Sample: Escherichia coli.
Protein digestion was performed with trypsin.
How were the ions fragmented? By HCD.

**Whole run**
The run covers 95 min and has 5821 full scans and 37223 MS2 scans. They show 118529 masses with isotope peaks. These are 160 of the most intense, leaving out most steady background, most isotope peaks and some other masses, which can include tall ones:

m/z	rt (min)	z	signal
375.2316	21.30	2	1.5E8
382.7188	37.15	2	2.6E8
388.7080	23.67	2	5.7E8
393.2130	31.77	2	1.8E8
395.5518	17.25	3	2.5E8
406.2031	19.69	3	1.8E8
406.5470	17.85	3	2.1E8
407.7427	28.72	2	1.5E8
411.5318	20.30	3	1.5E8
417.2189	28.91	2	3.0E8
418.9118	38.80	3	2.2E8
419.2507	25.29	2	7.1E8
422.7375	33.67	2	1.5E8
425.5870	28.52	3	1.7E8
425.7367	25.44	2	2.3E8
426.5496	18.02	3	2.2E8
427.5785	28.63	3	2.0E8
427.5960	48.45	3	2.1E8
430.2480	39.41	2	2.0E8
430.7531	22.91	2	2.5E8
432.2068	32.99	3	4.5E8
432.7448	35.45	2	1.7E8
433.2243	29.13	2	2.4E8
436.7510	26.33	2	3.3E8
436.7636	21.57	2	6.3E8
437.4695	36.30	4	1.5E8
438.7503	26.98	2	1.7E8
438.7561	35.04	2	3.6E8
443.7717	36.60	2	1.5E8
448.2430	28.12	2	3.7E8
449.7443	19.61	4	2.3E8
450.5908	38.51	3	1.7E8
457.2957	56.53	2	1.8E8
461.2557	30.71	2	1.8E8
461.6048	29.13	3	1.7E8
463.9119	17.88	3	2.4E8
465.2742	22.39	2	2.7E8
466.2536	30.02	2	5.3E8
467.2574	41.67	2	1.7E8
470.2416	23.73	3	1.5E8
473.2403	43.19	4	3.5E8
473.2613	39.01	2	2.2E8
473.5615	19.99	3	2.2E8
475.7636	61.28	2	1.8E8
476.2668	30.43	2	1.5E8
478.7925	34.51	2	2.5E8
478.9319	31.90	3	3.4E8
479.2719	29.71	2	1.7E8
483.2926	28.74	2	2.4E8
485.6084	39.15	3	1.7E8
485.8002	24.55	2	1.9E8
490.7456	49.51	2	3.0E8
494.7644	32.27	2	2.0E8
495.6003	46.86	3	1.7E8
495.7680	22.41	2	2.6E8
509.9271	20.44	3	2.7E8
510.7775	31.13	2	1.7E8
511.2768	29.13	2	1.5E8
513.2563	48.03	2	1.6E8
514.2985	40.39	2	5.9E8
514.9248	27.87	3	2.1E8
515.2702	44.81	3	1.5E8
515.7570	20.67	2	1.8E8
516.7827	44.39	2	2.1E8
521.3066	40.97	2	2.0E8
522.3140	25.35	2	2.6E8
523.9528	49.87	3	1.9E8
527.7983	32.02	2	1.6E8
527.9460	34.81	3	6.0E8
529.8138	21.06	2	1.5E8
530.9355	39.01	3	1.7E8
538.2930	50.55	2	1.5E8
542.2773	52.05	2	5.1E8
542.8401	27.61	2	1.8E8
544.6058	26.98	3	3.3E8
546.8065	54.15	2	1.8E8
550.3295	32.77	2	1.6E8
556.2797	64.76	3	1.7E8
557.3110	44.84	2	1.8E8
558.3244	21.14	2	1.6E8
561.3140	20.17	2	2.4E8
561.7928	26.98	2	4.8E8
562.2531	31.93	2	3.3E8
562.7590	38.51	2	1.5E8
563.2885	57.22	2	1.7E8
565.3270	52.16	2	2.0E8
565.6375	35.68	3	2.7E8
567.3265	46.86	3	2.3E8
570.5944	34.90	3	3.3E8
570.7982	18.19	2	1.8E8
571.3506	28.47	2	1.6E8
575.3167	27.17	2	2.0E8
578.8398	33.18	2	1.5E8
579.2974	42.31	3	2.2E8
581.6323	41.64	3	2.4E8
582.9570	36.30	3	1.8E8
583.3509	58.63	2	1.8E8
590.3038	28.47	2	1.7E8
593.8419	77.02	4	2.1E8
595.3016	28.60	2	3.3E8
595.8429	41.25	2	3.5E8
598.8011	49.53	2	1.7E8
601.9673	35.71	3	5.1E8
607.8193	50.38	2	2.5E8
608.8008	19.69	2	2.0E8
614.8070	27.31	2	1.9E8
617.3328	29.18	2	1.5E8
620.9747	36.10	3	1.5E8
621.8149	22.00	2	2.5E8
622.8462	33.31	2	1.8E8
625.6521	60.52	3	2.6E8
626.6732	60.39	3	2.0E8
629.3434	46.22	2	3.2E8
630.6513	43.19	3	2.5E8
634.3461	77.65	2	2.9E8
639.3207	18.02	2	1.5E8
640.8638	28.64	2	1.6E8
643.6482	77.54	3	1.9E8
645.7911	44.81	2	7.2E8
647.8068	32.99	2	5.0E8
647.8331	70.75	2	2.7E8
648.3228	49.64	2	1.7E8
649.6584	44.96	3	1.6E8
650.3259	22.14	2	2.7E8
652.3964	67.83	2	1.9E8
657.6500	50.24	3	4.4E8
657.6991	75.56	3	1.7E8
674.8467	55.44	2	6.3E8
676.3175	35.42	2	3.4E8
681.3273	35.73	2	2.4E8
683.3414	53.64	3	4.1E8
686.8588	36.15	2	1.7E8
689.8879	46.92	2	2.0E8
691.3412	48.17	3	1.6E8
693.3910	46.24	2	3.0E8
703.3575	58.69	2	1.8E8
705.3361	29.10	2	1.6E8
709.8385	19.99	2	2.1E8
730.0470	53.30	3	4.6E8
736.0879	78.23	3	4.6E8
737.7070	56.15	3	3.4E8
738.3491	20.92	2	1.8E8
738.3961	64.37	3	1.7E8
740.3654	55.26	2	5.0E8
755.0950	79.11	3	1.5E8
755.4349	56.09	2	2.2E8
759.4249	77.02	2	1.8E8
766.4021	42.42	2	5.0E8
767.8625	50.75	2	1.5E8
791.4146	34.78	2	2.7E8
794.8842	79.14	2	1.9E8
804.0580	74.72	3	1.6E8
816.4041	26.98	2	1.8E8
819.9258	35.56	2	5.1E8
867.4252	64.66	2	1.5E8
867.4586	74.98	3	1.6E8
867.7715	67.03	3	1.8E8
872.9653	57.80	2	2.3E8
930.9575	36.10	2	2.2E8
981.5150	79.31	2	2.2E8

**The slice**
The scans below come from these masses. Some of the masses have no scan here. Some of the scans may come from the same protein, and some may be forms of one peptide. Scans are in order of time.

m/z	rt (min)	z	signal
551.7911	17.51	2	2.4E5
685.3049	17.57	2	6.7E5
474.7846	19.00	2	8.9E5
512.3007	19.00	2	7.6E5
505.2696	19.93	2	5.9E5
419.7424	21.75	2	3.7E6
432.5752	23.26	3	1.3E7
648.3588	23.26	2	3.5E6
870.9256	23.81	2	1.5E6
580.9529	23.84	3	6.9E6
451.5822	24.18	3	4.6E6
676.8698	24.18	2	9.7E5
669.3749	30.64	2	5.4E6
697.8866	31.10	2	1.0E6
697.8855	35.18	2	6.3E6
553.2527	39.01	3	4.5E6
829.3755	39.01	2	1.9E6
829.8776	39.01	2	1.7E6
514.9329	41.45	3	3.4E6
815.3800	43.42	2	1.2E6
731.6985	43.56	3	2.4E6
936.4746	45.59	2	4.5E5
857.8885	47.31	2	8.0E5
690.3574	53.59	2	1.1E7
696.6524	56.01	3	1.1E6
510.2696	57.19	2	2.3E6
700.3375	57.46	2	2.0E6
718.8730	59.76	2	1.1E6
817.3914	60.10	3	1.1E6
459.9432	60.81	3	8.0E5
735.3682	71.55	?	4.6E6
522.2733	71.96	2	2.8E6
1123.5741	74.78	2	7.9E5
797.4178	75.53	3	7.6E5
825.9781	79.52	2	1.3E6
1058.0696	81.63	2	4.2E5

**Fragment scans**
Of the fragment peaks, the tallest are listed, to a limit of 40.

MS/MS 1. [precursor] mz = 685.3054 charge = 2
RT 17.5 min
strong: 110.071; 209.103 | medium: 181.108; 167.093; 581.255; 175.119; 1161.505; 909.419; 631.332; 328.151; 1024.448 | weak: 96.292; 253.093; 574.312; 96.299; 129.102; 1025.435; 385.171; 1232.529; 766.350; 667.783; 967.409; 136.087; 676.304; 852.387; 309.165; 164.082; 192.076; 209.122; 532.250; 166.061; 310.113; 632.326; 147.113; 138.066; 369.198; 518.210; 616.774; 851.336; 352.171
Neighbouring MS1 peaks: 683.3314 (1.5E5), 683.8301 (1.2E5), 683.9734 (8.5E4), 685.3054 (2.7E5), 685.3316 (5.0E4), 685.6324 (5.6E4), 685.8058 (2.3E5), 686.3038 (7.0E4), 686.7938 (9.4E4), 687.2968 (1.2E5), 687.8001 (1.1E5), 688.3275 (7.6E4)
Proposed peptides:
1) HAHDYDYVH(+57.02)R (0.75)
2) something unlisted (0.25)
Peaks accounted for: 175.12 y_1, 369.20 y_2, 631.33 y_4, 909.42 y_6, 1024.45 y_7, 1161.51 y_8, 581.26 y_8(2+), 616.77 y_9(2+), 209.10 b_2, 352.17 y_2-NH3, 328.15 b_3-H2O, 181.11 a_2, 676.30 precursor-H2O(2+), 253.09 int HD, 110.07 Imm-H

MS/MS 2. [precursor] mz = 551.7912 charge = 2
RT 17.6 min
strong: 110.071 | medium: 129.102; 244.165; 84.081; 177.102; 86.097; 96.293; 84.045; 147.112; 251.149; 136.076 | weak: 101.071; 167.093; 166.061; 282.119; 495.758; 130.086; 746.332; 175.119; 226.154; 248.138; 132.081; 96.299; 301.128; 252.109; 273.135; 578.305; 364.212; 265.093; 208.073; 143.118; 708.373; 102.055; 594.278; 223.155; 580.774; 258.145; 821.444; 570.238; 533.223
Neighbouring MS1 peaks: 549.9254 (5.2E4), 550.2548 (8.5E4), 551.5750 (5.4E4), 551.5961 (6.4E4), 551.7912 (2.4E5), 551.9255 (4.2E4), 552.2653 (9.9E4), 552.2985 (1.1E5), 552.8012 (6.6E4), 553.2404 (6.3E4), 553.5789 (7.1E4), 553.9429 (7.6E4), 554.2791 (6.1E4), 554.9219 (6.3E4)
Proposed peptides: no peptide assigned

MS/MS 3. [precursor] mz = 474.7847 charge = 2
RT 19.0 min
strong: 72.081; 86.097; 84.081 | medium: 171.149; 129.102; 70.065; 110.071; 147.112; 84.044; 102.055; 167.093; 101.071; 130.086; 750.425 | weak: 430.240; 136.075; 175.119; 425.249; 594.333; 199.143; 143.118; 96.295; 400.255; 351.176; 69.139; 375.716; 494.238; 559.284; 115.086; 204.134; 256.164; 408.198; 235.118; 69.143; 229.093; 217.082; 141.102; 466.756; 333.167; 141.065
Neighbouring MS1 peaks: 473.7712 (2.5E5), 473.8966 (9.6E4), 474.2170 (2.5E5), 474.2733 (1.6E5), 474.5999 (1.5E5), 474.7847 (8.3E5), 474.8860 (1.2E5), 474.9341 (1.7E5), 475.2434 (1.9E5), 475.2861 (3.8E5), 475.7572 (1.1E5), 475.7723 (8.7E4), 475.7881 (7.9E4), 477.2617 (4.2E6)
Proposed peptides:
1) VVGVH(+57.02)GPVK (0.70)
2) something unlisted (0.30)
Peaks accounted for: 147.11 y_1, 400.26 y_4, 594.33 y_5, 750.43 y_7, 375.72 y_7(2+), 425.25 y_8(2+), 199.14 b_2, 256.16 b_3, 129.10 y_1-H2O, 130.09 y_1-NH3, 171.15 a_2, 351.18 int GVH(+57.02), 408.20 int GVH(+57.02)G, 70.07 Imm-P, 72.08 Imm-V, 84.08 Imm-K-NH3, 110.07 Imm-H

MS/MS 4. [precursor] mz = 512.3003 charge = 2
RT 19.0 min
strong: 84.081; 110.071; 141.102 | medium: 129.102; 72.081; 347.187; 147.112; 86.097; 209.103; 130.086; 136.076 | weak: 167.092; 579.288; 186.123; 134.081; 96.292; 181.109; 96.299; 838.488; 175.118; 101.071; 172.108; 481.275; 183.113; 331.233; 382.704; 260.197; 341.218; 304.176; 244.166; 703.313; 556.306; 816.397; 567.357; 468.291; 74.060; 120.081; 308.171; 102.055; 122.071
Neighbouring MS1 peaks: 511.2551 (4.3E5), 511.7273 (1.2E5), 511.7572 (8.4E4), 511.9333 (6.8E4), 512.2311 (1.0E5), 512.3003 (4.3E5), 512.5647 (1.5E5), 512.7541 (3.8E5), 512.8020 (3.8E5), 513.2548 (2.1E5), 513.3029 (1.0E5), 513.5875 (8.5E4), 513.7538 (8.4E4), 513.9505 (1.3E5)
Proposed peptides:
1) (+57.02)-KGVDVHALK (0.45)
2) K(+57.02)GVDVHALK (0.20)
3) KGVD(+57.02)VHALK (0.10)
4) something unlisted (0.25)
Peaks accounted for (best match): 147.11 y_1, 260.20 y_2, 331.23 y_3, 468.29 y_4, 567.36 y_5, 186.12 b_1, 556.31 b_5, 347.19 b_6(2+), 382.70 b_7(2+), 129.10 y_1-H2O, 130.09 y_1-NH3, 181.11 int HA-CO, 209.10 int HA, 308.17 int VHA, 72.08 Imm-V, 84.08 Imm-K-NH3, 86.10 Imm-L/I, 110.07 Imm-H

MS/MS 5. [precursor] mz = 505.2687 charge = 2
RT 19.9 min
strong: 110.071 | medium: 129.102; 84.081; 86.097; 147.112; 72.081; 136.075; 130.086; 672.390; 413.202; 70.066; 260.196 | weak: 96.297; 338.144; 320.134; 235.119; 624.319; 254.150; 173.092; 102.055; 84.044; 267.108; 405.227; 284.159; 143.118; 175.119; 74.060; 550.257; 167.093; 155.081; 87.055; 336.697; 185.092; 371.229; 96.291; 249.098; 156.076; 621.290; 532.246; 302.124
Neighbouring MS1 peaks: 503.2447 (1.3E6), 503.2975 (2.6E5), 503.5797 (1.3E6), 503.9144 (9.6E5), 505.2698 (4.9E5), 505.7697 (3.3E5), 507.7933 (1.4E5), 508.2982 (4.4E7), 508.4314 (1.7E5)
Proposed peptides:
1) AEHPSVEIK (0.99)
Peaks accounted for: 147.11 y_1, 260.20 y_2, 672.39 y_6, 336.70 y_6(2+), 405.23 y_7(2+), 338.14 b_3, 621.29 b_6, 129.10 y_1-H2O, 130.09 y_1-NH3, 371.23 y_3-H2O, 320.13 b_3-H2O, 173.09 a_2, 185.09 int PS, 235.12 int HP, 249.10 int EH-H2O, 267.11 int EH, 284.16 int PSV, 413.20 int PSVE, 70.07 Imm-P, 72.08 Imm-V, 84.04 Imm-E-H2O, 84.08 Imm-K-NH3, 86.10 Imm-L/I, 102.06 Imm-E, 110.07 Imm-H

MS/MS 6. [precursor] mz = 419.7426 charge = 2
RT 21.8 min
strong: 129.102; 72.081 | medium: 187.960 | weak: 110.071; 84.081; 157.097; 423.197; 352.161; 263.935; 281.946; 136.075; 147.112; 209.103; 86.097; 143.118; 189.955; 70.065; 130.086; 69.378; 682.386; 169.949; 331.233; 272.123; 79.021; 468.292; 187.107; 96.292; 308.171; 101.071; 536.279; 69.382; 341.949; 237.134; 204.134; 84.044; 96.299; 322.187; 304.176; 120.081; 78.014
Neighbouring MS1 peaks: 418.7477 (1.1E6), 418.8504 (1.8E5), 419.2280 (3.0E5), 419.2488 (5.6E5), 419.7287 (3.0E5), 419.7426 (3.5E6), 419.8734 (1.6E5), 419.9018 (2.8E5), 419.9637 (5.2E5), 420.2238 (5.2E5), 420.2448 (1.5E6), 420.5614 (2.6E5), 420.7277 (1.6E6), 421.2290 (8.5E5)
Proposed peptides:
1) GVDVHALK (0.99)
Peaks accounted for: 147.11 y_1, 331.23 y_3, 468.29 y_4, 682.39 y_6, 157.10 b_2, 272.12 b_3, 130.09 y_1-NH3, 129.10 a_2, 209.10 int HA, 237.13 int VH, 308.17 int VHA, 322.19 int HAL, 352.16 int DVH, 423.20 int DVHA, 72.08 Imm-V, 84.08 Imm-K-NH3, 86.10 Imm-L/I, 110.07 Imm-H

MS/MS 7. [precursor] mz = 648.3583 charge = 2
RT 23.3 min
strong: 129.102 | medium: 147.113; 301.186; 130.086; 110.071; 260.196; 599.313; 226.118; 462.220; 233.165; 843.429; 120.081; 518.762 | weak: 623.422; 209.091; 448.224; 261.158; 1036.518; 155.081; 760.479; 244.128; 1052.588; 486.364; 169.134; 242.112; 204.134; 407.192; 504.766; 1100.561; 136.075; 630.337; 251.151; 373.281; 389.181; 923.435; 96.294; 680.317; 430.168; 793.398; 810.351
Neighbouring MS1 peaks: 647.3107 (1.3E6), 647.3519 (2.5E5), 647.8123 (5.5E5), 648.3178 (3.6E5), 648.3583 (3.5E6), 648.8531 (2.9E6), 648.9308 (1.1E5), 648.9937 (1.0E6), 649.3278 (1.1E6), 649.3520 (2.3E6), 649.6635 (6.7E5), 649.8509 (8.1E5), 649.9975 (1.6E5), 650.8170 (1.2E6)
Proposed peptides:
1) DKYEHHLLLK (0.99)
Peaks accounted for: 147.11 y_1, 260.20 y_2, 373.28 y_3, 486.36 y_4, 623.42 y_5, 760.48 y_6, 1052.59 y_8, 244.13 b_2, 407.19 b_3, 810.35 b_6, 923.44 b_7, 462.22 b_7(2+), 1036.52 b_8, 518.76 b_8(2+), 129.10 y_1-H2O, 130.09 y_1-NH3, 226.12 b_2-H2O, 389.18 b_3-H2O, 251.15 int HL, 430.17 int YEH, 110.07 Imm-H, 136.08 Imm-Y

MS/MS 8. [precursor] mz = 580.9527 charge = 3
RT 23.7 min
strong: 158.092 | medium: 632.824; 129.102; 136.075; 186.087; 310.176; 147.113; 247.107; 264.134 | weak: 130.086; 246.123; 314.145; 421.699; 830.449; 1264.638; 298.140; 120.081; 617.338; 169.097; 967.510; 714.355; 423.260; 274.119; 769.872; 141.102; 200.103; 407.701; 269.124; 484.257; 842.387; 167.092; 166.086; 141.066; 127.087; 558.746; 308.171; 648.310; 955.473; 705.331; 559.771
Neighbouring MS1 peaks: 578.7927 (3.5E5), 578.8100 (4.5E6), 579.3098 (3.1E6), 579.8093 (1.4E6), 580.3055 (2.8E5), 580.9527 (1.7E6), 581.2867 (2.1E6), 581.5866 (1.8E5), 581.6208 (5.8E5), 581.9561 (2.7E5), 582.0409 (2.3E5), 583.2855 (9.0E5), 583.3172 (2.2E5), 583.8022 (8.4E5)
Proposed peptides:
1) (+57.02)-GAQYPAEHNVGHLYK (0.70)
2) something unlisted (0.30)
Peaks accounted for: 147.11 y_1, 310.18 y_2, 423.26 y_3, 617.34 y_5, 830.45 y_7, 967.51 y_8, 484.26 y_8(2+), 1264.64 y_11, 632.82 y_11(2+), 714.36 y_12(2+), 186.09 b_2, 314.15 b_3, 129.10 y_1-H2O, 130.09 y_1-NH3, 769.87 y_13-NH3(2+), 158.09 a_2, 141.10 int PA-CO, 169.10 int PA, 200.10 int AQ, 298.14 int PAE, 308.17 int GHL, 648.31 int PAEHNV, 136.08 Imm-Y

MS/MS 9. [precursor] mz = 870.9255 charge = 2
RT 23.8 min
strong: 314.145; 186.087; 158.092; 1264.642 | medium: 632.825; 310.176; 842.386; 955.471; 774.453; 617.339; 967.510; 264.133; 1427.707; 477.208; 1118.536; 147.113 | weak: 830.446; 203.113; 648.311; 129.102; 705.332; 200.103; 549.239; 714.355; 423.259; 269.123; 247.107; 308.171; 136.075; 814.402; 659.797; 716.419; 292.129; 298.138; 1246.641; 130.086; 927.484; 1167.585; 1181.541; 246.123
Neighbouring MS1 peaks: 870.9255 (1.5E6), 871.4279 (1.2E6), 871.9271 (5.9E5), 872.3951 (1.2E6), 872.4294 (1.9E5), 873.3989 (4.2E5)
Proposed peptides:
1) (+57.02)-GAQYPAEHNVGHLYK (0.75)
2) something unlisted (0.25)
Peaks accounted for: 147.11 y_1, 310.18 y_2, 423.26 y_3, 617.34 y_5, 830.45 y_7, 967.51 y_8, 1167.59 y_10, 1264.64 y_11, 632.83 y_11(2+), 1427.71 y_12, 714.36 y_12(2+), 186.09 b_2, 314.15 b_3, 477.21 b_4, 1181.54 b_11, 659.80 b_12(2+), 129.10 y_1-H2O, 130.09 y_1-NH3, 1246.64 y_11-H2O, 158.09 a_2, 200.10 int AQ, 264.13 int QY-CO, 292.13 int QY, 298.14 int PAE, 308.17 int GHL, 549.24 int PAEHN, 648.31 int PAEHNV, 136.08 Imm-Y

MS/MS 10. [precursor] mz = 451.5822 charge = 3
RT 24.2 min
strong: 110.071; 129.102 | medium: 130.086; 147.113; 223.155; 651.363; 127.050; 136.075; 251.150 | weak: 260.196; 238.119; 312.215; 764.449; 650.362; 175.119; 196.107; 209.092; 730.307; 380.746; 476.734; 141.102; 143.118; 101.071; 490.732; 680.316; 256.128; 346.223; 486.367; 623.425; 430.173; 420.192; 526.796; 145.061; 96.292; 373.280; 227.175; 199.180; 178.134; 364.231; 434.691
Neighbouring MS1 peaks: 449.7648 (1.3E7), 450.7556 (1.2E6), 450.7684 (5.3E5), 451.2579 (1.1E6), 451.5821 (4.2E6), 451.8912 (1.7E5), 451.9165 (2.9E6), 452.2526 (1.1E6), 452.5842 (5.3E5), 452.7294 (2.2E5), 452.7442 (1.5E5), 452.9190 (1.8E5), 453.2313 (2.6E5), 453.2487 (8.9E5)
Against scan 7, this peptide measures about 57.02 Da heavier. Recurring here: that scan's y_1, y_2, y_3, y_4 and y_5. Shifted by that mass, divided by the ion's charge: that scan's b_7(2+) to 490.73.
Proposed peptides:
1) (+57.02)-DKYEHHLLLK (0.60)
2) DK(+57.02)YEHHLLLK (0.10)
3) something unlisted (0.30)
Peaks accounted for (best match): 147.11 y_1, 260.20 y_2, 373.28 y_3, 486.37 y_4, 623.43 y_5, 312.22 y_5(2+), 380.75 y_6(2+), 526.80 y_8(2+), 730.31 b_5, 490.73 b_7(2+), 129.10 y_1-H2O, 130.09 y_1-NH3, 145.06 a_1, 199.18 int LL-CO, 223.16 int HL-CO, 227.18 int LL, 251.15 int HL, 364.23 int HLL, 430.17 int YEH, 110.07 Imm-H, 136.08 Imm-Y

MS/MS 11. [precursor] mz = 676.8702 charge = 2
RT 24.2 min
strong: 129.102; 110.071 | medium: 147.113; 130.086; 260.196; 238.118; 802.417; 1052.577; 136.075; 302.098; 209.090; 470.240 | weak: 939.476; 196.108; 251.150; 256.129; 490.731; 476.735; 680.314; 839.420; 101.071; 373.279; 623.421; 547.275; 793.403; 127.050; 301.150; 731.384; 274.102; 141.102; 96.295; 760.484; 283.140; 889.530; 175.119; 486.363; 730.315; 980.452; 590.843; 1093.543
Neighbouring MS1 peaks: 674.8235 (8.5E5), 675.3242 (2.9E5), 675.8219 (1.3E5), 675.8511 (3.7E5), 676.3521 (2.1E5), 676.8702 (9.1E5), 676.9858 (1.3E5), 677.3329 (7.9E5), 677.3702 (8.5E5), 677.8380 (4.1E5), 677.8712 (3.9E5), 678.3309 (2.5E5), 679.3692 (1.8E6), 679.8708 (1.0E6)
Relative to scan 7, the neutral mass is about 57.02 Da heavier. Recurring here: scan 7's y_1, y_2, y_3, y_4, y_5, y_6 and y_8. Shifted by that mass, divided by the ion's charge: that scan's b_2 to 301.15, b_7 to 980.45, b_7(2+) to 490.73, b_8 to 1093.54, b_8(2+) to 547.28.
Proposed peptides:
1) (+57.02)-DKYEHHLLLK (0.75)
2) D(+57.02)KYEHHLLLK (0.10)
3) something unlisted (0.15)
Peaks accounted for (best match): 147.11 y_1, 260.20 y_2, 373.28 y_3, 486.36 y_4, 623.42 y_5, 760.48 y_6, 889.53 y_7, 1052.58 y_8, 590.84 y_9(2+), 301.15 b_2, 730.32 b_5, 980.45 b_7, 490.73 b_7(2+), 1093.54 b_8, 547.28 b_8(2+), 129.10 y_1-H2O, 130.09 y_1-NH3, 283.14 b_2-H2O, 251.15 int HL, 110.07 Imm-H, 136.08 Imm-Y

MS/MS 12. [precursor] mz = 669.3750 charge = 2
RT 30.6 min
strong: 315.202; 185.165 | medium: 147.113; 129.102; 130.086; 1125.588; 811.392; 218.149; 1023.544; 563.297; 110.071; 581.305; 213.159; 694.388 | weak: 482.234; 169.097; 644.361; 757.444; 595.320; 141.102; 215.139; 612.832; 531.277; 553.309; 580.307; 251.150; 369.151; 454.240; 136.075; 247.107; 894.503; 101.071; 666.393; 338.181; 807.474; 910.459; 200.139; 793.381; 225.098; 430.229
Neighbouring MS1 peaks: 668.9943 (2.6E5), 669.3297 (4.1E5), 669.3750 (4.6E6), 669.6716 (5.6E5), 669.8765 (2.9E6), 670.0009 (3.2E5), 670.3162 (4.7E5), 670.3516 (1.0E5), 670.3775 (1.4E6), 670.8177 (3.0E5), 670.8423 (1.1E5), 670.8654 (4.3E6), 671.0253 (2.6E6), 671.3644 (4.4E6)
Proposed peptides:
1) LVGSSHLLTDPAK (0.99)
Peaks accounted for: 147.11 y_1, 218.15 y_2, 315.20 y_3, 430.23 y_4, 531.28 y_5, 644.36 y_6, 757.44 y_7, 894.50 y_8, 1125.59 y_11, 563.30 y_11(2+), 612.83 y_12(2+), 213.16 b_2, 581.31 b_6, 694.39 b_7, 807.47 b_8, 1023.54 b_10, 129.10 y_1-H2O, 130.09 y_1-NH3, 200.14 y_2-H2O, 185.17 a_2, 553.31 a_6, 666.39 a_7, 141.10 int PA-CO, 169.10 int PA, 215.14 int LT, 225.10 int SH, 251.15 int HL, 338.18 int SHL, 369.15 int GSSH, 110.07 Imm-H

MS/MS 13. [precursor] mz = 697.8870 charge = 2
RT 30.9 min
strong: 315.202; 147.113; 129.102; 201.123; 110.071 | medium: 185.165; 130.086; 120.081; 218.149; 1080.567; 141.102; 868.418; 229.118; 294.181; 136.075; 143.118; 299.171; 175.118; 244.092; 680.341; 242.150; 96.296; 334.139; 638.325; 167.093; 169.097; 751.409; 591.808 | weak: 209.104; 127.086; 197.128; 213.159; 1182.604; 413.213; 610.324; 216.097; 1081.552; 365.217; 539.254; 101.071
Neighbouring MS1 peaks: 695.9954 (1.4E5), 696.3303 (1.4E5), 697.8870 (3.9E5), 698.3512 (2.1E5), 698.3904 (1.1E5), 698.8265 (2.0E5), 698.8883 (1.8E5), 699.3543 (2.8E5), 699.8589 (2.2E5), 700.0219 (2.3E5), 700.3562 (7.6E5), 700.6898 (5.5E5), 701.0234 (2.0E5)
Against scan 12, the neutral mass is about 57.02 Da heavier. Shared peaks include scan 12's b_2, y_1, y_2 and y_3. Shifted by that mass, divided by the ion's charge: scan 12's b_6 to 638.33, b_7 to 751.41, b_10 to 1080.57, y_11 to 1182.60, y_11(2+) to 591.81.
Proposed peptides:
1) LVGSSH(+57.02)LLTDPAK (0.70)
2) something unlisted (0.30)
Peaks accounted for: 147.11 y_1, 218.15 y_2, 315.20 y_3, 1182.60 y_11, 591.81 y_11(2+), 213.16 b_2, 638.33 b_6, 751.41 b_7, 1080.57 b_10, 129.10 y_1-H2O, 130.09 y_1-NH3, 201.12 y_2-NH3, 185.17 a_2, 141.10 int PA-CO, 169.10 int PA, 110.07 Imm-H

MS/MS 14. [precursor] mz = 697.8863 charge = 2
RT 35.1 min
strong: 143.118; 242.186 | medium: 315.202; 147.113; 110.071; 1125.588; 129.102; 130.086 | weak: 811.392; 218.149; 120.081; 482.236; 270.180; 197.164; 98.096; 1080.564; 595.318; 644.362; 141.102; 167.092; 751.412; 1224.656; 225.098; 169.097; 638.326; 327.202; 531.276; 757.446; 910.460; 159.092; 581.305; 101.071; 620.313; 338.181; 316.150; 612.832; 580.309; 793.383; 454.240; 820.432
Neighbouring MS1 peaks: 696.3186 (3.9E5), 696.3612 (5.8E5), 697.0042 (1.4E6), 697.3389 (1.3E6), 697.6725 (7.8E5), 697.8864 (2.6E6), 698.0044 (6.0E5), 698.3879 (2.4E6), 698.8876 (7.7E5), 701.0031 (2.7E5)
Against scan 12, the neutral mass is about 57.02 Da heavier. Shared peaks include scan 12's y_1, y_2, y_3, y_5, y_6, y_7, y_11 and y_12(2+). Moved by the same mass: scan 12's b_2 to 270.18, b_6 to 638.33, b_7 to 751.41, b_10 to 1080.56.
Proposed peptides:
1) (+57.02)-LVGSSHLLTDPAK (0.90)
Peaks accounted for: 147.11 y_1, 218.15 y_2, 315.20 y_3, 531.28 y_5, 644.36 y_6, 757.45 y_7, 1125.59 y_11, 1224.66 y_12, 612.83 y_12(2+), 270.18 b_2, 327.20 b_3, 638.33 b_6, 751.41 b_7, 1080.56 b_10, 129.10 y_1-H2O, 130.09 y_1-NH3, 620.31 b_6-H2O, 580.31 b_11-H2O(2+), 143.12 a_1, 242.19 a_2, 141.10 int PA-CO, 169.10 int PA, 225.10 int SH, 338.18 int SHL, 110.07 Imm-H

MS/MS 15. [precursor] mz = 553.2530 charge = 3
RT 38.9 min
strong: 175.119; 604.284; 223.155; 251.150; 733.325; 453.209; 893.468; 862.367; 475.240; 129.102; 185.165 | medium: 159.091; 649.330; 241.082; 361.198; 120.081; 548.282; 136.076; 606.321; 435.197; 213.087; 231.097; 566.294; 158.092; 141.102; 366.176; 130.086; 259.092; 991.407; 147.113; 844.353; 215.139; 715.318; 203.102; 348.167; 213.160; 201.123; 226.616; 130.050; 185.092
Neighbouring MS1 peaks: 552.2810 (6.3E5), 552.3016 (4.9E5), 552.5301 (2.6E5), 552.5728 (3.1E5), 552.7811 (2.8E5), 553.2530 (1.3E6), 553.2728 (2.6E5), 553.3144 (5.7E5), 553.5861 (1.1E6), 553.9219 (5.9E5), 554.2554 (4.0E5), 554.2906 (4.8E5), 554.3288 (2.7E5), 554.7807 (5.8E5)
Proposed peptides:
1) HIDSLTEEEENWR (0.99)
Peaks accounted for: 175.12 y_1, 361.20 y_2, 475.24 y_3, 604.28 y_4, 733.33 y_5, 862.37 y_6, 991.41 y_7, 251.15 b_2, 366.18 b_3, 453.21 b_4, 566.29 b_5, 158.09 y_1-NH3, 715.32 y_5-H2O, 844.35 y_6-H2O, 348.17 b_3-H2O, 435.20 b_4-H2O, 548.28 b_5-H2O, 649.33 b_6-H2O, 223.16 a_2, 201.12 int SL, 203.10 int TE-CO, 213.09 int TE-H2O, 215.14 int LT, 231.10 int TE, 241.08 int EE-H2O, 259.09 int EE, 159.09 Imm-W

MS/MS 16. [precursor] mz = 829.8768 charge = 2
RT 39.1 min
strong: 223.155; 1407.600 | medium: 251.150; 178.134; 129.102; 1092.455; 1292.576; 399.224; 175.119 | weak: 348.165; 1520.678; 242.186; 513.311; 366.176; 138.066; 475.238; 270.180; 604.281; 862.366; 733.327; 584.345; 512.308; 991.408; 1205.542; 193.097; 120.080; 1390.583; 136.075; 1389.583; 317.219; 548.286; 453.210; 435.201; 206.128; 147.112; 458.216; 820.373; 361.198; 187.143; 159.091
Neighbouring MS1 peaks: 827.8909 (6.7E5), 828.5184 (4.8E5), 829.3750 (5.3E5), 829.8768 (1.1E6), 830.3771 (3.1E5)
Proposed peptides:
1) HIDSLTEEEENWR isolated at M+1 (0.99)
Peaks accounted for: 175.12 y_1, 361.20 y_2, 475.24 y_3, 604.28 y_4, 733.33 y_5, 862.37 y_6, 991.41 y_7, 1092.46 y_8, 1205.54 y_9, 1292.58 y_10, 1407.60 y_11, 1520.68 y_12, 251.15 b_2, 366.18 b_3, 453.21 b_4, 458.22 y_3-NH3, 1389.58 y_11-H2O, 1390.58 y_11-NH3, 348.17 b_3-H2O, 435.20 b_4-H2O, 548.29 b_5-H2O, 223.16 a_2, 820.37 precursor-H2O(2+), 159.09 Imm-W

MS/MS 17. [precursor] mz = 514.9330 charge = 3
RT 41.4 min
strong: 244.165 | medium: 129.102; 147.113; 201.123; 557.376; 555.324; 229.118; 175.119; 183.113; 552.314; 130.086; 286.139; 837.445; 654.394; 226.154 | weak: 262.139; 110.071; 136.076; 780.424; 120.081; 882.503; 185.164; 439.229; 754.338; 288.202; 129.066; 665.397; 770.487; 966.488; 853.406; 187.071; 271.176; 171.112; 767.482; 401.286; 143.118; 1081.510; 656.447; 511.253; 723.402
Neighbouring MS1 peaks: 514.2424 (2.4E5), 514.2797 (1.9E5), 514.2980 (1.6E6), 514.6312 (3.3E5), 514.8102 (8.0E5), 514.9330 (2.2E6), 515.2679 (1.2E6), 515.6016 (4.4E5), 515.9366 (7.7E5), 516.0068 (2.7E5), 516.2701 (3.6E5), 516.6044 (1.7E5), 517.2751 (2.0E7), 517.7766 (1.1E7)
Proposed peptides: not identified

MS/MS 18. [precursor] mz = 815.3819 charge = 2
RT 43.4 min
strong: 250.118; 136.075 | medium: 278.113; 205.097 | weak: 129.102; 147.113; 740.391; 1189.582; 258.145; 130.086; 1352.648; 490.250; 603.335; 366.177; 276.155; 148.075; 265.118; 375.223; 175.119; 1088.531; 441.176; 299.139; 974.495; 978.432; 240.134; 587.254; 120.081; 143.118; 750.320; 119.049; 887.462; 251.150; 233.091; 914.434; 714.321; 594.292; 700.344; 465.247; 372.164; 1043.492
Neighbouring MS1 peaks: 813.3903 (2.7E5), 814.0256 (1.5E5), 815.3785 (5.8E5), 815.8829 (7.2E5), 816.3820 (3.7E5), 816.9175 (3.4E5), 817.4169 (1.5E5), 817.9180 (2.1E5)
Proposed peptides:
1) (+57.02)-GYYTNSFHLDVEK (0.70)
2) something unlisted (0.30)
Peaks accounted for: 147.11 y_1, 276.16 y_2, 375.22 y_3, 490.25 y_4, 603.34 y_5, 740.39 y_6, 887.46 y_7, 974.50 y_8, 1088.53 y_9, 1189.58 y_10, 1352.65 y_11, 278.11 b_2, 441.18 b_3, 129.10 y_1-H2O, 130.09 y_1-NH3, 258.15 y_2-H2O, 250.12 a_2, 251.15 int HL, 265.12 int YT, 366.18 int HLD, 372.16 int SFH, 465.25 int HLDV, 120.08 Imm-F, 136.08 Imm-Y

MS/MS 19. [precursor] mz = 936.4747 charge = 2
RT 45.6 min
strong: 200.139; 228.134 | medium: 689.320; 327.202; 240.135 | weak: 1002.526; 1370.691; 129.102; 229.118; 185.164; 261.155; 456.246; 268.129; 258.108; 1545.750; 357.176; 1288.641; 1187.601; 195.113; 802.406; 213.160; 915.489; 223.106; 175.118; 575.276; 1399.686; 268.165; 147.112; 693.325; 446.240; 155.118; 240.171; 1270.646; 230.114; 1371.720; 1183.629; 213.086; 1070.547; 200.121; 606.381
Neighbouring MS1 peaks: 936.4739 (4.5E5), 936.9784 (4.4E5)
Proposed peptides:
1) (+57.02)-GLVEQTNASLLNENANK (0.70)
2) something unlisted (0.30)
Peaks accounted for: 147.11 y_1, 261.16 y_2, 446.24 y_4, 575.28 y_5, 689.32 y_6, 802.41 y_7, 915.49 y_8, 1002.53 y_9, 1187.60 y_11, 1288.64 y_12, 1545.75 y_14, 228.13 b_2, 327.20 b_3, 456.25 b_4, 1070.55 b_10, 1183.63 b_11, 129.10 y_1-H2O, 1270.65 y_12-H2O, 1399.69 y_13-NH3, 200.14 a_2, 185.16 int LV-CO, 213.16 int LV, 229.12 int VE, 230.11 int QT, 258.11 int EQ, 357.18 int VEQ

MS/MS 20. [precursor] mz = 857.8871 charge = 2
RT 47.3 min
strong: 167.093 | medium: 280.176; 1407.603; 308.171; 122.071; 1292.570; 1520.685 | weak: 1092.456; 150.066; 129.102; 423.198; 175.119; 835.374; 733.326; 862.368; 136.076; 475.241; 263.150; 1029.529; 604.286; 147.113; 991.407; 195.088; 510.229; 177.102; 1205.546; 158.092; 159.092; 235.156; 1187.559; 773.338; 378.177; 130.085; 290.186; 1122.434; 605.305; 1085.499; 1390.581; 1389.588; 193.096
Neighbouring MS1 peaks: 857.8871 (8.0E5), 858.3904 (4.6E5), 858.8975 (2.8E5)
Proposed peptides:
1) H(+57.02)IDSLTEEEENWR (0.45)
2) (+57.02)-HIDSLTEEEENWR (0.45)
Peaks accounted for (best match): 175.12 y_1, 475.24 y_3, 604.29 y_4, 733.33 y_5, 862.37 y_6, 991.41 y_7, 1092.46 y_8, 1205.55 y_9, 1292.57 y_10, 1407.60 y_11, 1520.69 y_12, 308.17 b_2, 423.20 b_3, 510.23 b_4, 158.09 y_1-NH3, 1389.59 y_11-H2O, 1390.58 y_11-NH3, 605.31 b_5-H2O, 167.09 a_1, 280.18 a_2, 159.09 Imm-W

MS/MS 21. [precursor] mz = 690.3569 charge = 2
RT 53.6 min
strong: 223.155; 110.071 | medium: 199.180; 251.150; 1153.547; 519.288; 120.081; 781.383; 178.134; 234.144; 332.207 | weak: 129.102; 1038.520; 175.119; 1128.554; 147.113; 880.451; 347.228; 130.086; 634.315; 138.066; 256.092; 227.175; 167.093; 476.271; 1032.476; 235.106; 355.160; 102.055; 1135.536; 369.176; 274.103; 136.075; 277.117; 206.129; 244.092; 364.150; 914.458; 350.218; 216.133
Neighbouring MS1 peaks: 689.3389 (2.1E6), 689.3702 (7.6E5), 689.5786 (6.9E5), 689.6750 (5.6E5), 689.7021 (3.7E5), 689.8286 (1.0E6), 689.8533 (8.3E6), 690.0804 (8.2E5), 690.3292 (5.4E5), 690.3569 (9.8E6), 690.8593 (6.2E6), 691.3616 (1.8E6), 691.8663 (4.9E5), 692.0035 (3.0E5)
Proposed peptides:
1) LIDGTVFDSSVAR (0.90)
Peaks accounted for: 175.12 y_1, 519.29 y_5, 634.32 y_6, 781.38 y_7, 880.45 y_8, 1038.52 y_10, 1153.55 y_11, 227.18 b_2, 1135.54 y_11-H2O, 199.18 a_2, 256.09 int DGT-H2O, 274.10 int DGT, 120.08 Imm-F
Probable second peptide in the scan: HIVDGFSFELSK/2 at m/z 689.85, with 147.11 y_1, 234.14 y_2, 251.15 b_2, 347.23 y_3, 350.22 b_3, 476.27 y_4, 914.46 y_8, 1032.48 b_9, 1128.55 y_10

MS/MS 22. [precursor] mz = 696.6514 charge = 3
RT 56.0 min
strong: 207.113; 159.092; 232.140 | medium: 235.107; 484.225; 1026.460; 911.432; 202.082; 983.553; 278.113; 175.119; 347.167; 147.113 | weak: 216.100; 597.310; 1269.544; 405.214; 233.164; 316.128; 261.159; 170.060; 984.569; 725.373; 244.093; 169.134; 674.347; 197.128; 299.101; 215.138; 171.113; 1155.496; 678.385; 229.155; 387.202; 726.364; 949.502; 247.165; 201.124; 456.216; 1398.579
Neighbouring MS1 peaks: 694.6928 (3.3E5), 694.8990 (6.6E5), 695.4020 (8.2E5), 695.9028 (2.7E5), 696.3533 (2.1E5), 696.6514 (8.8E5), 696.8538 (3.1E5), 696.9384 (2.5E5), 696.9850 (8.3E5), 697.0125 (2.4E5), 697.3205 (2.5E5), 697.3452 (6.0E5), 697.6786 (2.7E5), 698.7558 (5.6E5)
Proposed peptides:
1) SFLGVWENEN(+0.98)GEQIHDGR (0.99)
Peaks accounted for: 175.12 y_1, 232.14 y_2, 347.17 y_3, 484.23 y_4, 597.31 y_5, 725.37 y_6, 911.43 y_8, 456.22 y_8(2+), 1026.46 y_9, 1155.50 y_10, 1269.54 y_11, 1398.58 y_12, 235.11 b_2, 405.21 b_4, 387.20 b_4-H2O, 207.11 a_2, 171.11 int LG, 216.10 int EN-CO, 233.16 int FL-CO, 244.09 int EN, 261.16 int FL, 316.13 int WE, 159.09 Imm-W

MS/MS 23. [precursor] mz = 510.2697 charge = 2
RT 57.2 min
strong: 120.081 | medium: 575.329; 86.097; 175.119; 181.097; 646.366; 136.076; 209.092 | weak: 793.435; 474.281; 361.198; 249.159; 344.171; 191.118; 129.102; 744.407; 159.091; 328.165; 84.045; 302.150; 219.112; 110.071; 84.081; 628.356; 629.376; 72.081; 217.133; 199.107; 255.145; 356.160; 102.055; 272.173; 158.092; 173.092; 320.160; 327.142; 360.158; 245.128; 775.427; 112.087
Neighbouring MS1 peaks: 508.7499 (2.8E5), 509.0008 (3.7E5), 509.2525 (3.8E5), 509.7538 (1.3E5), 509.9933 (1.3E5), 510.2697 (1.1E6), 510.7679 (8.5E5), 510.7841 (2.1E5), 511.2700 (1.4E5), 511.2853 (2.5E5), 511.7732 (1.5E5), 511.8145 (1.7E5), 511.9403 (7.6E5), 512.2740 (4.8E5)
Proposed peptides:
1) EPFATLWR (0.99)
Peaks accounted for: 175.12 y_1, 361.20 y_2, 474.28 y_3, 575.33 y_4, 646.37 y_5, 793.44 y_6, 158.09 y_1-NH3, 344.17 y_2-NH3, 628.36 y_5-H2O, 775.43 y_6-H2O, 209.09 b_2-H2O, 356.16 b_3-H2O, 102.06 a_1, 199.11 a_2, 173.09 int AT, 191.12 int FA-CO, 217.13 int PF-CO, 219.11 int FA, 245.13 int PF, 302.15 int FAT-H2O, 320.16 int FAT, 84.05 Imm-E-H2O, 86.10 Imm-L/I, 112.09 Imm-R-NH3, 120.08 Imm-F, 159.09 Imm-W

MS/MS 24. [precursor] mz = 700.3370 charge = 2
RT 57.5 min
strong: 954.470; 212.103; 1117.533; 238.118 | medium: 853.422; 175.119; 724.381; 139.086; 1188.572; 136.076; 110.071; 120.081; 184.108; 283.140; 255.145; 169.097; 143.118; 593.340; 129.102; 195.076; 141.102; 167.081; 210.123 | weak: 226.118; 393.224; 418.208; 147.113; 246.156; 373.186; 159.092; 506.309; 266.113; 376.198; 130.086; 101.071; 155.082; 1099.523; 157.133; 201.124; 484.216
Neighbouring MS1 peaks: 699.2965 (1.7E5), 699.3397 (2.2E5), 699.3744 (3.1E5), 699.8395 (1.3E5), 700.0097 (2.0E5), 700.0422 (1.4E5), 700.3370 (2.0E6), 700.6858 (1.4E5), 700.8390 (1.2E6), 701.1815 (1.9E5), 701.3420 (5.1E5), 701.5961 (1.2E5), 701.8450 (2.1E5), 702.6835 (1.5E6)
Proposed peptides:
1) (+57.02)-GPAYTEMSLFAR (0.50)
2) something unlisted (0.50)
Peaks accounted for: 175.12 y_1, 246.16 y_2, 393.22 y_3, 506.31 y_4, 593.34 y_5, 724.38 y_6, 853.42 y_7, 954.47 y_8, 1117.53 y_9, 1188.57 y_10, 212.10 b_2, 283.14 b_3, 376.20 y_3-NH3, 418.21 y_7-H2O(2+), 1099.52 y_9-H2O, 184.11 a_2, 255.15 a_3, 141.10 int PA-CO, 169.10 int PA, 201.12 int SL, 120.08 Imm-F, 136.08 Imm-Y

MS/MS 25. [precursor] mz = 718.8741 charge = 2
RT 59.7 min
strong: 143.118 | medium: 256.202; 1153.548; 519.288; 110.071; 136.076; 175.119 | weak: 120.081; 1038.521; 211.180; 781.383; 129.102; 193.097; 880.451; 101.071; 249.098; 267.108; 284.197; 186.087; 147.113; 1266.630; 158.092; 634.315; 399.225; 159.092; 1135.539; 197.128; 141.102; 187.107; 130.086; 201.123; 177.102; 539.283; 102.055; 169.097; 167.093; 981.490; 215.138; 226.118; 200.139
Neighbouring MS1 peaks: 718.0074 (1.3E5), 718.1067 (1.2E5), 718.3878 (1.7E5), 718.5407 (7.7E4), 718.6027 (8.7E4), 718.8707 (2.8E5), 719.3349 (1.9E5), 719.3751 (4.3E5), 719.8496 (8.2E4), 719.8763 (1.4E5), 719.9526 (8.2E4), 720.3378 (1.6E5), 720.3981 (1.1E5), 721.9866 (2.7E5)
Against scan 21, the neutral mass is about 57.03 Da heavier. The peaks in common include that scan's y_1, y_5, y_6, y_7, y_8, y_10 and y_11.
Proposed peptides:
1) (+57.02)-LIDGTVFDSSVAR (0.85)
2) something unlisted (0.15)
Peaks accounted for: 175.12 y_1, 519.29 y_5, 634.32 y_6, 781.38 y_7, 880.45 y_8, 981.49 y_9, 1038.52 y_10, 1153.55 y_11, 1266.63 y_12, 284.20 b_2, 399.23 b_3, 158.09 y_1-NH3, 1135.54 y_11-H2O, 539.28 b_5-H2O, 143.12 a_1, 256.20 a_2, 169.10 int SV-H2O, 187.11 int SV, 201.12 int TV, 120.08 Imm-F

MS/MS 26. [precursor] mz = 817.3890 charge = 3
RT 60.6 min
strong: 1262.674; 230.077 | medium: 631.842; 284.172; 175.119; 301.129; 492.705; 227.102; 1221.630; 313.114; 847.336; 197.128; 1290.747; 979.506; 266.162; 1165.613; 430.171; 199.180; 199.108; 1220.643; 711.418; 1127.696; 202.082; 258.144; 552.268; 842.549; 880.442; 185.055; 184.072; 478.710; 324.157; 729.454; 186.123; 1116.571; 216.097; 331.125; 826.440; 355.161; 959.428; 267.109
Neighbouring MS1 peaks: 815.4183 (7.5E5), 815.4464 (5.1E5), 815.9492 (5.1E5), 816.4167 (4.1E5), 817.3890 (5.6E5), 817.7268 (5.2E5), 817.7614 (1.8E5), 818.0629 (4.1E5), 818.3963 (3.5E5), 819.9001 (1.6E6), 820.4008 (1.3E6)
Proposed peptides:
1) NDTEWYEHLPPEIDSQLVHK (0.90)
Peaks accounted for: 284.17 y_2, 711.42 y_6, 826.44 y_7, 1165.61 y_10, 1262.67 y_11, 631.84 y_11(2+), 230.08 b_2, 331.13 b_3, 266.16 y_2-H2O, 313.11 b_3-H2O, 202.08 a_2, 324.16 int PPE, 430.17 int YEH, 552.27 int PPEID

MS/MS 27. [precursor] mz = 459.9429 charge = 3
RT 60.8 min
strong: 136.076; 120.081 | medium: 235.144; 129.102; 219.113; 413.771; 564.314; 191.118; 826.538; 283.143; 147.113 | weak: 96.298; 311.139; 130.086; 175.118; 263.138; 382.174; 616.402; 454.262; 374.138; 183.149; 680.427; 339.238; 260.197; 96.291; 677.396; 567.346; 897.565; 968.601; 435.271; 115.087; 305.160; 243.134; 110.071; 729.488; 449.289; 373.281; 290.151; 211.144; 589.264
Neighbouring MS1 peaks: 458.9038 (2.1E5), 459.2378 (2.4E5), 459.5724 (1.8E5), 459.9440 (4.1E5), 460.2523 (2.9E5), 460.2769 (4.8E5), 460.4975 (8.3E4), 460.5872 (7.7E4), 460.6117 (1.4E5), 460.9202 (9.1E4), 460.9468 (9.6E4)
Proposed peptides:
1) VYFAAPLKDILK (0.99)
Peaks accounted for: 147.11 y_1, 260.20 y_2, 373.28 y_3, 616.40 y_5, 729.49 y_6, 826.54 y_7, 413.77 y_7(2+), 897.57 y_8, 449.29 y_8(2+), 968.60 y_9, 263.14 b_2, 129.10 y_1-H2O, 130.09 y_1-NH3, 235.14 a_2, 454.26 precursor-NH3(3+), 183.15 int PL-CO, 191.12 int FA-CO, 211.14 int PL, 219.11 int FA, 283.14 int YF-CO, 290.15 int FAA, 311.14 int YF, 339.24 int PLK, 382.17 int YFA, 567.35 int PLKDI, 120.08 Imm-F, 136.08 Imm-Y

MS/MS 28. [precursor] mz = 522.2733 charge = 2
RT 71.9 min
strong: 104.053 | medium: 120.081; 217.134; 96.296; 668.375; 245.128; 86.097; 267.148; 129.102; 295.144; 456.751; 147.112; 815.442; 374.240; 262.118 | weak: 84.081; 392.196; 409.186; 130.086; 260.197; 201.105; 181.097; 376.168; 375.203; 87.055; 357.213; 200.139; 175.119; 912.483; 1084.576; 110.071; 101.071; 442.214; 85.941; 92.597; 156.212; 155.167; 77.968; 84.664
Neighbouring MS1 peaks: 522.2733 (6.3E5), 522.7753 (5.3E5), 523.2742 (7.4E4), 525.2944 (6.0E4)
Proposed peptides:
1) MPFFFNLK (0.99)
Peaks accounted for: 147.11 y_1, 260.20 y_2, 374.24 y_3, 668.38 y_5, 815.44 y_6, 456.75 y_7(2+), 376.17 b_3, 129.10 y_1-H2O, 130.09 y_1-NH3, 357.21 y_3-NH3, 201.11 a_2, 217.13 int PF-CO, 245.13 int PF, 262.12 int FN, 267.15 int FF-CO, 295.14 int FF, 375.20 int FNL, 392.20 int PFF, 409.19 int FFN, 442.21 int FFF, 84.08 Imm-K-NH3, 86.10 Imm-L/I, 87.06 Imm-N, 104.05 Imm-M, 120.08 Imm-F

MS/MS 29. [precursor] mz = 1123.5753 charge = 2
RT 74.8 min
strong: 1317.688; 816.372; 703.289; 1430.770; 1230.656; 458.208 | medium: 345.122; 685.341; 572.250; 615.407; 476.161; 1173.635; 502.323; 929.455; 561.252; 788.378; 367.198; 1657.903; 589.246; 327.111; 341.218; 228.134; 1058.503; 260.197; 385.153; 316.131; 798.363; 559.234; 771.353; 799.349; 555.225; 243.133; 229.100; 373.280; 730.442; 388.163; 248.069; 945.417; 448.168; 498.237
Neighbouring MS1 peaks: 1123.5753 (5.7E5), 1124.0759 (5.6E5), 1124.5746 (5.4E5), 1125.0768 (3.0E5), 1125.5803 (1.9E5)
Proposed peptides:
1) MPSC(+57.02)INIISGPSSTADIELIK (0.99)
Peaks accounted for: 260.20 y_2, 373.28 y_3, 502.32 y_4, 615.41 y_5, 1173.64 y_11, 1230.66 y_12, 1317.69 y_13, 1430.77 y_14, 1657.90 y_16, 229.10 b_2, 316.13 b_3, 476.16 b_4, 589.25 b_5, 703.29 b_6, 816.37 b_7, 929.46 b_8, 798.36 b_7-H2O, 799.35 b_7-NH3, 448.17 a_4, 561.25 a_5, 788.38 a_7, 228.13 int IN, 243.13 int IE, 248.07 int SC(+57.02), 327.11 int PSC(+57.02)-H2O, 341.22 int INI, 345.12 int PSC(+57.02), 388.16 int C(+57.02)IN, 458.21 int PSC(+57.02)I, 559.23 int PSSTAD, 572.25 int PSC(+57.02)IN

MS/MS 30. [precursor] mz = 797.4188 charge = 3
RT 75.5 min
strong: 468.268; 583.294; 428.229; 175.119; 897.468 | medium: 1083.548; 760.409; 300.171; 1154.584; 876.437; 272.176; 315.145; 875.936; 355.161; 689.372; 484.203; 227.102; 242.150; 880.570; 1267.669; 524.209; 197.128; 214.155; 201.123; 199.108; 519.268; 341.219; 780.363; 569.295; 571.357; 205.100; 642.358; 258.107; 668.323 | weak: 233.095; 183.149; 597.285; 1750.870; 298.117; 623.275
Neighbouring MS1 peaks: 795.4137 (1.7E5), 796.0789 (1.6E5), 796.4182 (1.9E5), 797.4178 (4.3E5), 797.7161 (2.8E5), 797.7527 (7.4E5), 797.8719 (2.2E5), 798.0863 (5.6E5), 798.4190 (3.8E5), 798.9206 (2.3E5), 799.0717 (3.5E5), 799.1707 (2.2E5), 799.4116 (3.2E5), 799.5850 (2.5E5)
Proposed peptides:
1) IWQLVPEQELAWHAGISAWR (0.99)
Peaks accounted for: 175.12 y_1, 519.27 y_4, 689.37 y_6, 760.41 y_7, 897.47 y_8, 1083.55 y_9, 1154.58 y_10, 1267.67 y_11, 1750.87 y_15, 875.94 y_15(2+), 300.17 b_2, 428.23 b_3, 272.18 a_2, 197.13 int VP, 199.11 int PE-CO, 201.12 int IS, 214.16 int QL-CO, 227.10 int PE, 242.15 int QL, 258.11 int EQ, 315.15 int WQ, 341.22 int QLV, 355.16 int PEQ, 484.20 int PEQE, 597.29 int PEQEL, 668.32 int PEQELA, 876.44 y_15(2+) iso1

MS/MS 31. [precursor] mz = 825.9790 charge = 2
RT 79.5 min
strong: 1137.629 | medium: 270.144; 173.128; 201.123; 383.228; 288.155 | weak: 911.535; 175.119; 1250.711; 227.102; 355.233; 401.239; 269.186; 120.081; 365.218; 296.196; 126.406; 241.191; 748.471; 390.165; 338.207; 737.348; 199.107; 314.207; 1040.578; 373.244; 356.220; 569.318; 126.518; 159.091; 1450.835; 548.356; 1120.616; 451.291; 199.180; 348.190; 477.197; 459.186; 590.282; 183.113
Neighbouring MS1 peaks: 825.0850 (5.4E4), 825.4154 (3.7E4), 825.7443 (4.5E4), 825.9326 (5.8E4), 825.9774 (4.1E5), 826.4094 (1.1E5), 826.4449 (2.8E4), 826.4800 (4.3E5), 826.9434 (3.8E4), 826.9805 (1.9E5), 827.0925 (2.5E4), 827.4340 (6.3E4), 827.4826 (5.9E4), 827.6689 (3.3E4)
Proposed peptides:
1) SLSLLPEYSLFILR (0.99)
Peaks accounted for: 175.12 y_1, 548.36 y_4, 748.47 y_6, 911.54 y_7, 1040.58 y_8, 1137.63 y_9, 569.32 y_9(2+), 1250.71 y_10, 1450.84 y_12, 201.12 b_2, 288.16 b_3, 401.24 b_4, 183.11 b_2-H2O, 270.14 b_3-H2O, 383.23 b_4-H2O, 173.13 a_2, 373.24 a_4, 199.11 int PE-CO, 227.10 int PE, 296.20 int LSL-H2O, 314.21 int LSL, 348.19 int SLF, 390.17 int PEY, 477.20 int PEYS, 590.28 int PEYSL, 737.35 int PEYSLF, 120.08 Imm-F

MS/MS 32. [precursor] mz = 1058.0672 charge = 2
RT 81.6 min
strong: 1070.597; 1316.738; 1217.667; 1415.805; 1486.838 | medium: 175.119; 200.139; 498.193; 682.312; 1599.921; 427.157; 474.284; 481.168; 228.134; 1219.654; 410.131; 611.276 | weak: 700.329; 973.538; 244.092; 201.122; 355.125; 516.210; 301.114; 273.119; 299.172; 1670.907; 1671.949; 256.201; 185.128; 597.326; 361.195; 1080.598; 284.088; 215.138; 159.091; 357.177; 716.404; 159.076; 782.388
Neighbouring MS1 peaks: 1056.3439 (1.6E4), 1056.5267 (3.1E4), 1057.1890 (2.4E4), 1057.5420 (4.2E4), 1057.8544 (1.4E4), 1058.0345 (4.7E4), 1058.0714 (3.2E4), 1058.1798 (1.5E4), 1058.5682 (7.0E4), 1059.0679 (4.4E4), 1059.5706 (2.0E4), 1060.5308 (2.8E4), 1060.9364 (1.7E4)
Proposed peptides:
1) SGQGDALAVVFPGSLLELWR (0.99)
Peaks accounted for: 175.12 y_1, 361.20 y_2, 474.28 y_3, 716.40 y_5, 973.54 y_8, 1070.60 y_9, 1217.67 y_10, 1316.74 y_11, 1415.81 y_12, 1486.84 y_13, 1599.92 y_14, 273.12 b_3, 516.21 b_6, 700.33 b_8, 427.16 b_5-H2O, 498.19 b_6-H2O, 611.28 b_7-H2O, 682.31 b_8-H2O, 185.13 int AL, 201.12 int SL, 244.09 int GDA, 301.11 int QGD, 357.18 int GDAL, 597.33 int PGSLLE, 159.09 Imm-W

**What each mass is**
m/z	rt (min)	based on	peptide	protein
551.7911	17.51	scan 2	no label	-
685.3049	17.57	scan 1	HAHDYDYVH(+57.02)R (uncertain)	dld, if the peptide is right
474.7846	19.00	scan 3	VVGVH(+57.02)GPVK (uncertain)	ykgG, if the peptide is right
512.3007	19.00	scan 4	(+57.02)-KGVDVHALK (only a guess)	dld, if the peptide is right
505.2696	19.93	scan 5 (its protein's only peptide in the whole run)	AEHPSVEIK	ilvY (rests on one peptide)
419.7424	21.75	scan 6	GVDVHALK	dld
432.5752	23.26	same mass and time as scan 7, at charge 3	DKYEHHLLLK	dld
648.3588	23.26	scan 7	DKYEHHLLLK	dld
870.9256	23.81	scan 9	(+57.02)-GAQYPAEHNVGHLYK (uncertain)	dld, if the peptide is right
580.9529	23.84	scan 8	(+57.02)-GAQYPAEHNVGHLYK (uncertain)	dld, if the peptide is right
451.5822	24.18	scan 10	(+57.02)-DKYEHHLLLK (uncertain)	dld, if the peptide is right
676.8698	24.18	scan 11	(+57.02)-DKYEHHLLLK (site uncertain)	dld
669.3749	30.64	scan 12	LVGSSHLLTDPAK	dld
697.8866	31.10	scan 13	LVGSSH(+57.02)LLTDPAK (uncertain)	dld, if the peptide is right
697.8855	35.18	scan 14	(+57.02)-LVGSSHLLTDPAK	dld
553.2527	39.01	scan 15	HIDSLTEEEENWR	gpmB
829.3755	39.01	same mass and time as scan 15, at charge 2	HIDSLTEEEENWR	gpmB
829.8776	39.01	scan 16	HIDSLTEEEENWR isolated at M+1	gpmB
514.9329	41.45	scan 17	no label	-
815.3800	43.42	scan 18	(+57.02)-GYYTNSFHLDVEK (uncertain)	nrdD, if the peptide is right
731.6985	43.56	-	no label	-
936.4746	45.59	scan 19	(+57.02)-GLVEQTNASLLNENANK (uncertain)	nrdD, if the peptide is right
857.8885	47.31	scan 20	H(+57.02)IDSLTEEEENWR (site uncertain)	gpmB
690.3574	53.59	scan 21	LIDGTVFDSSVAR	fklB
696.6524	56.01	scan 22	SFLGVWENEN(+0.98)GEQIHDGR	nrdD
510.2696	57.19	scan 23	EPFATLWR	waaP
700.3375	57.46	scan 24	(+57.02)-GPAYTEMSLFAR (uncertain)	dld, if the peptide is right
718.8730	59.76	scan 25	(+57.02)-LIDGTVFDSSVAR	fklB
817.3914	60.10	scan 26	NDTEWYEHLPPEIDSQLVHK	dld
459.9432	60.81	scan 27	VYFAAPLKDILK	waaP
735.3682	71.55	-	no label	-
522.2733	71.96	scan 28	MPFFFNLK	dld
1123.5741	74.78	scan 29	MPSC(+57.02)INIISGPSSTADIELIK	ykgG
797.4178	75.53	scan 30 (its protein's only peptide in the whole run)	IWQLVPEQELAWHAGISAWR	amiD (rests on one peptide)
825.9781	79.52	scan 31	SLSLLPEYSLFILR	ykgG
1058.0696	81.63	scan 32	SGQGDALAVVFPGSLLELWR	dld

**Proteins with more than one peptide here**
- Scans 6, 7, 11, 12, 14, 26, 28 and 32: 6 peptides of Quinone-dependent D-lactate dehydrogenase (dld, P06149). These scans cover residues 19-31, 41-60, 337-344, 386-395, 465-484 and 504-511 of its 571 residues. Scans 1, 4, 8, 9, 10, 13 and 24 may belong here too.
- Scans 23 and 27: 2 peptides of Lipopolysaccharide core heptose(I) kinase (waaP, A0A0H3JHP2). These scans cover residues 9-16 and 232-243 of its 268 residues.
- Scans 29 and 31: 2 peptides of Uncharacterized protein YkgG (ykgG, P77433). These scans cover residues 155-168 and 193-213 of its 231 residues. Scan 3 may belong here too.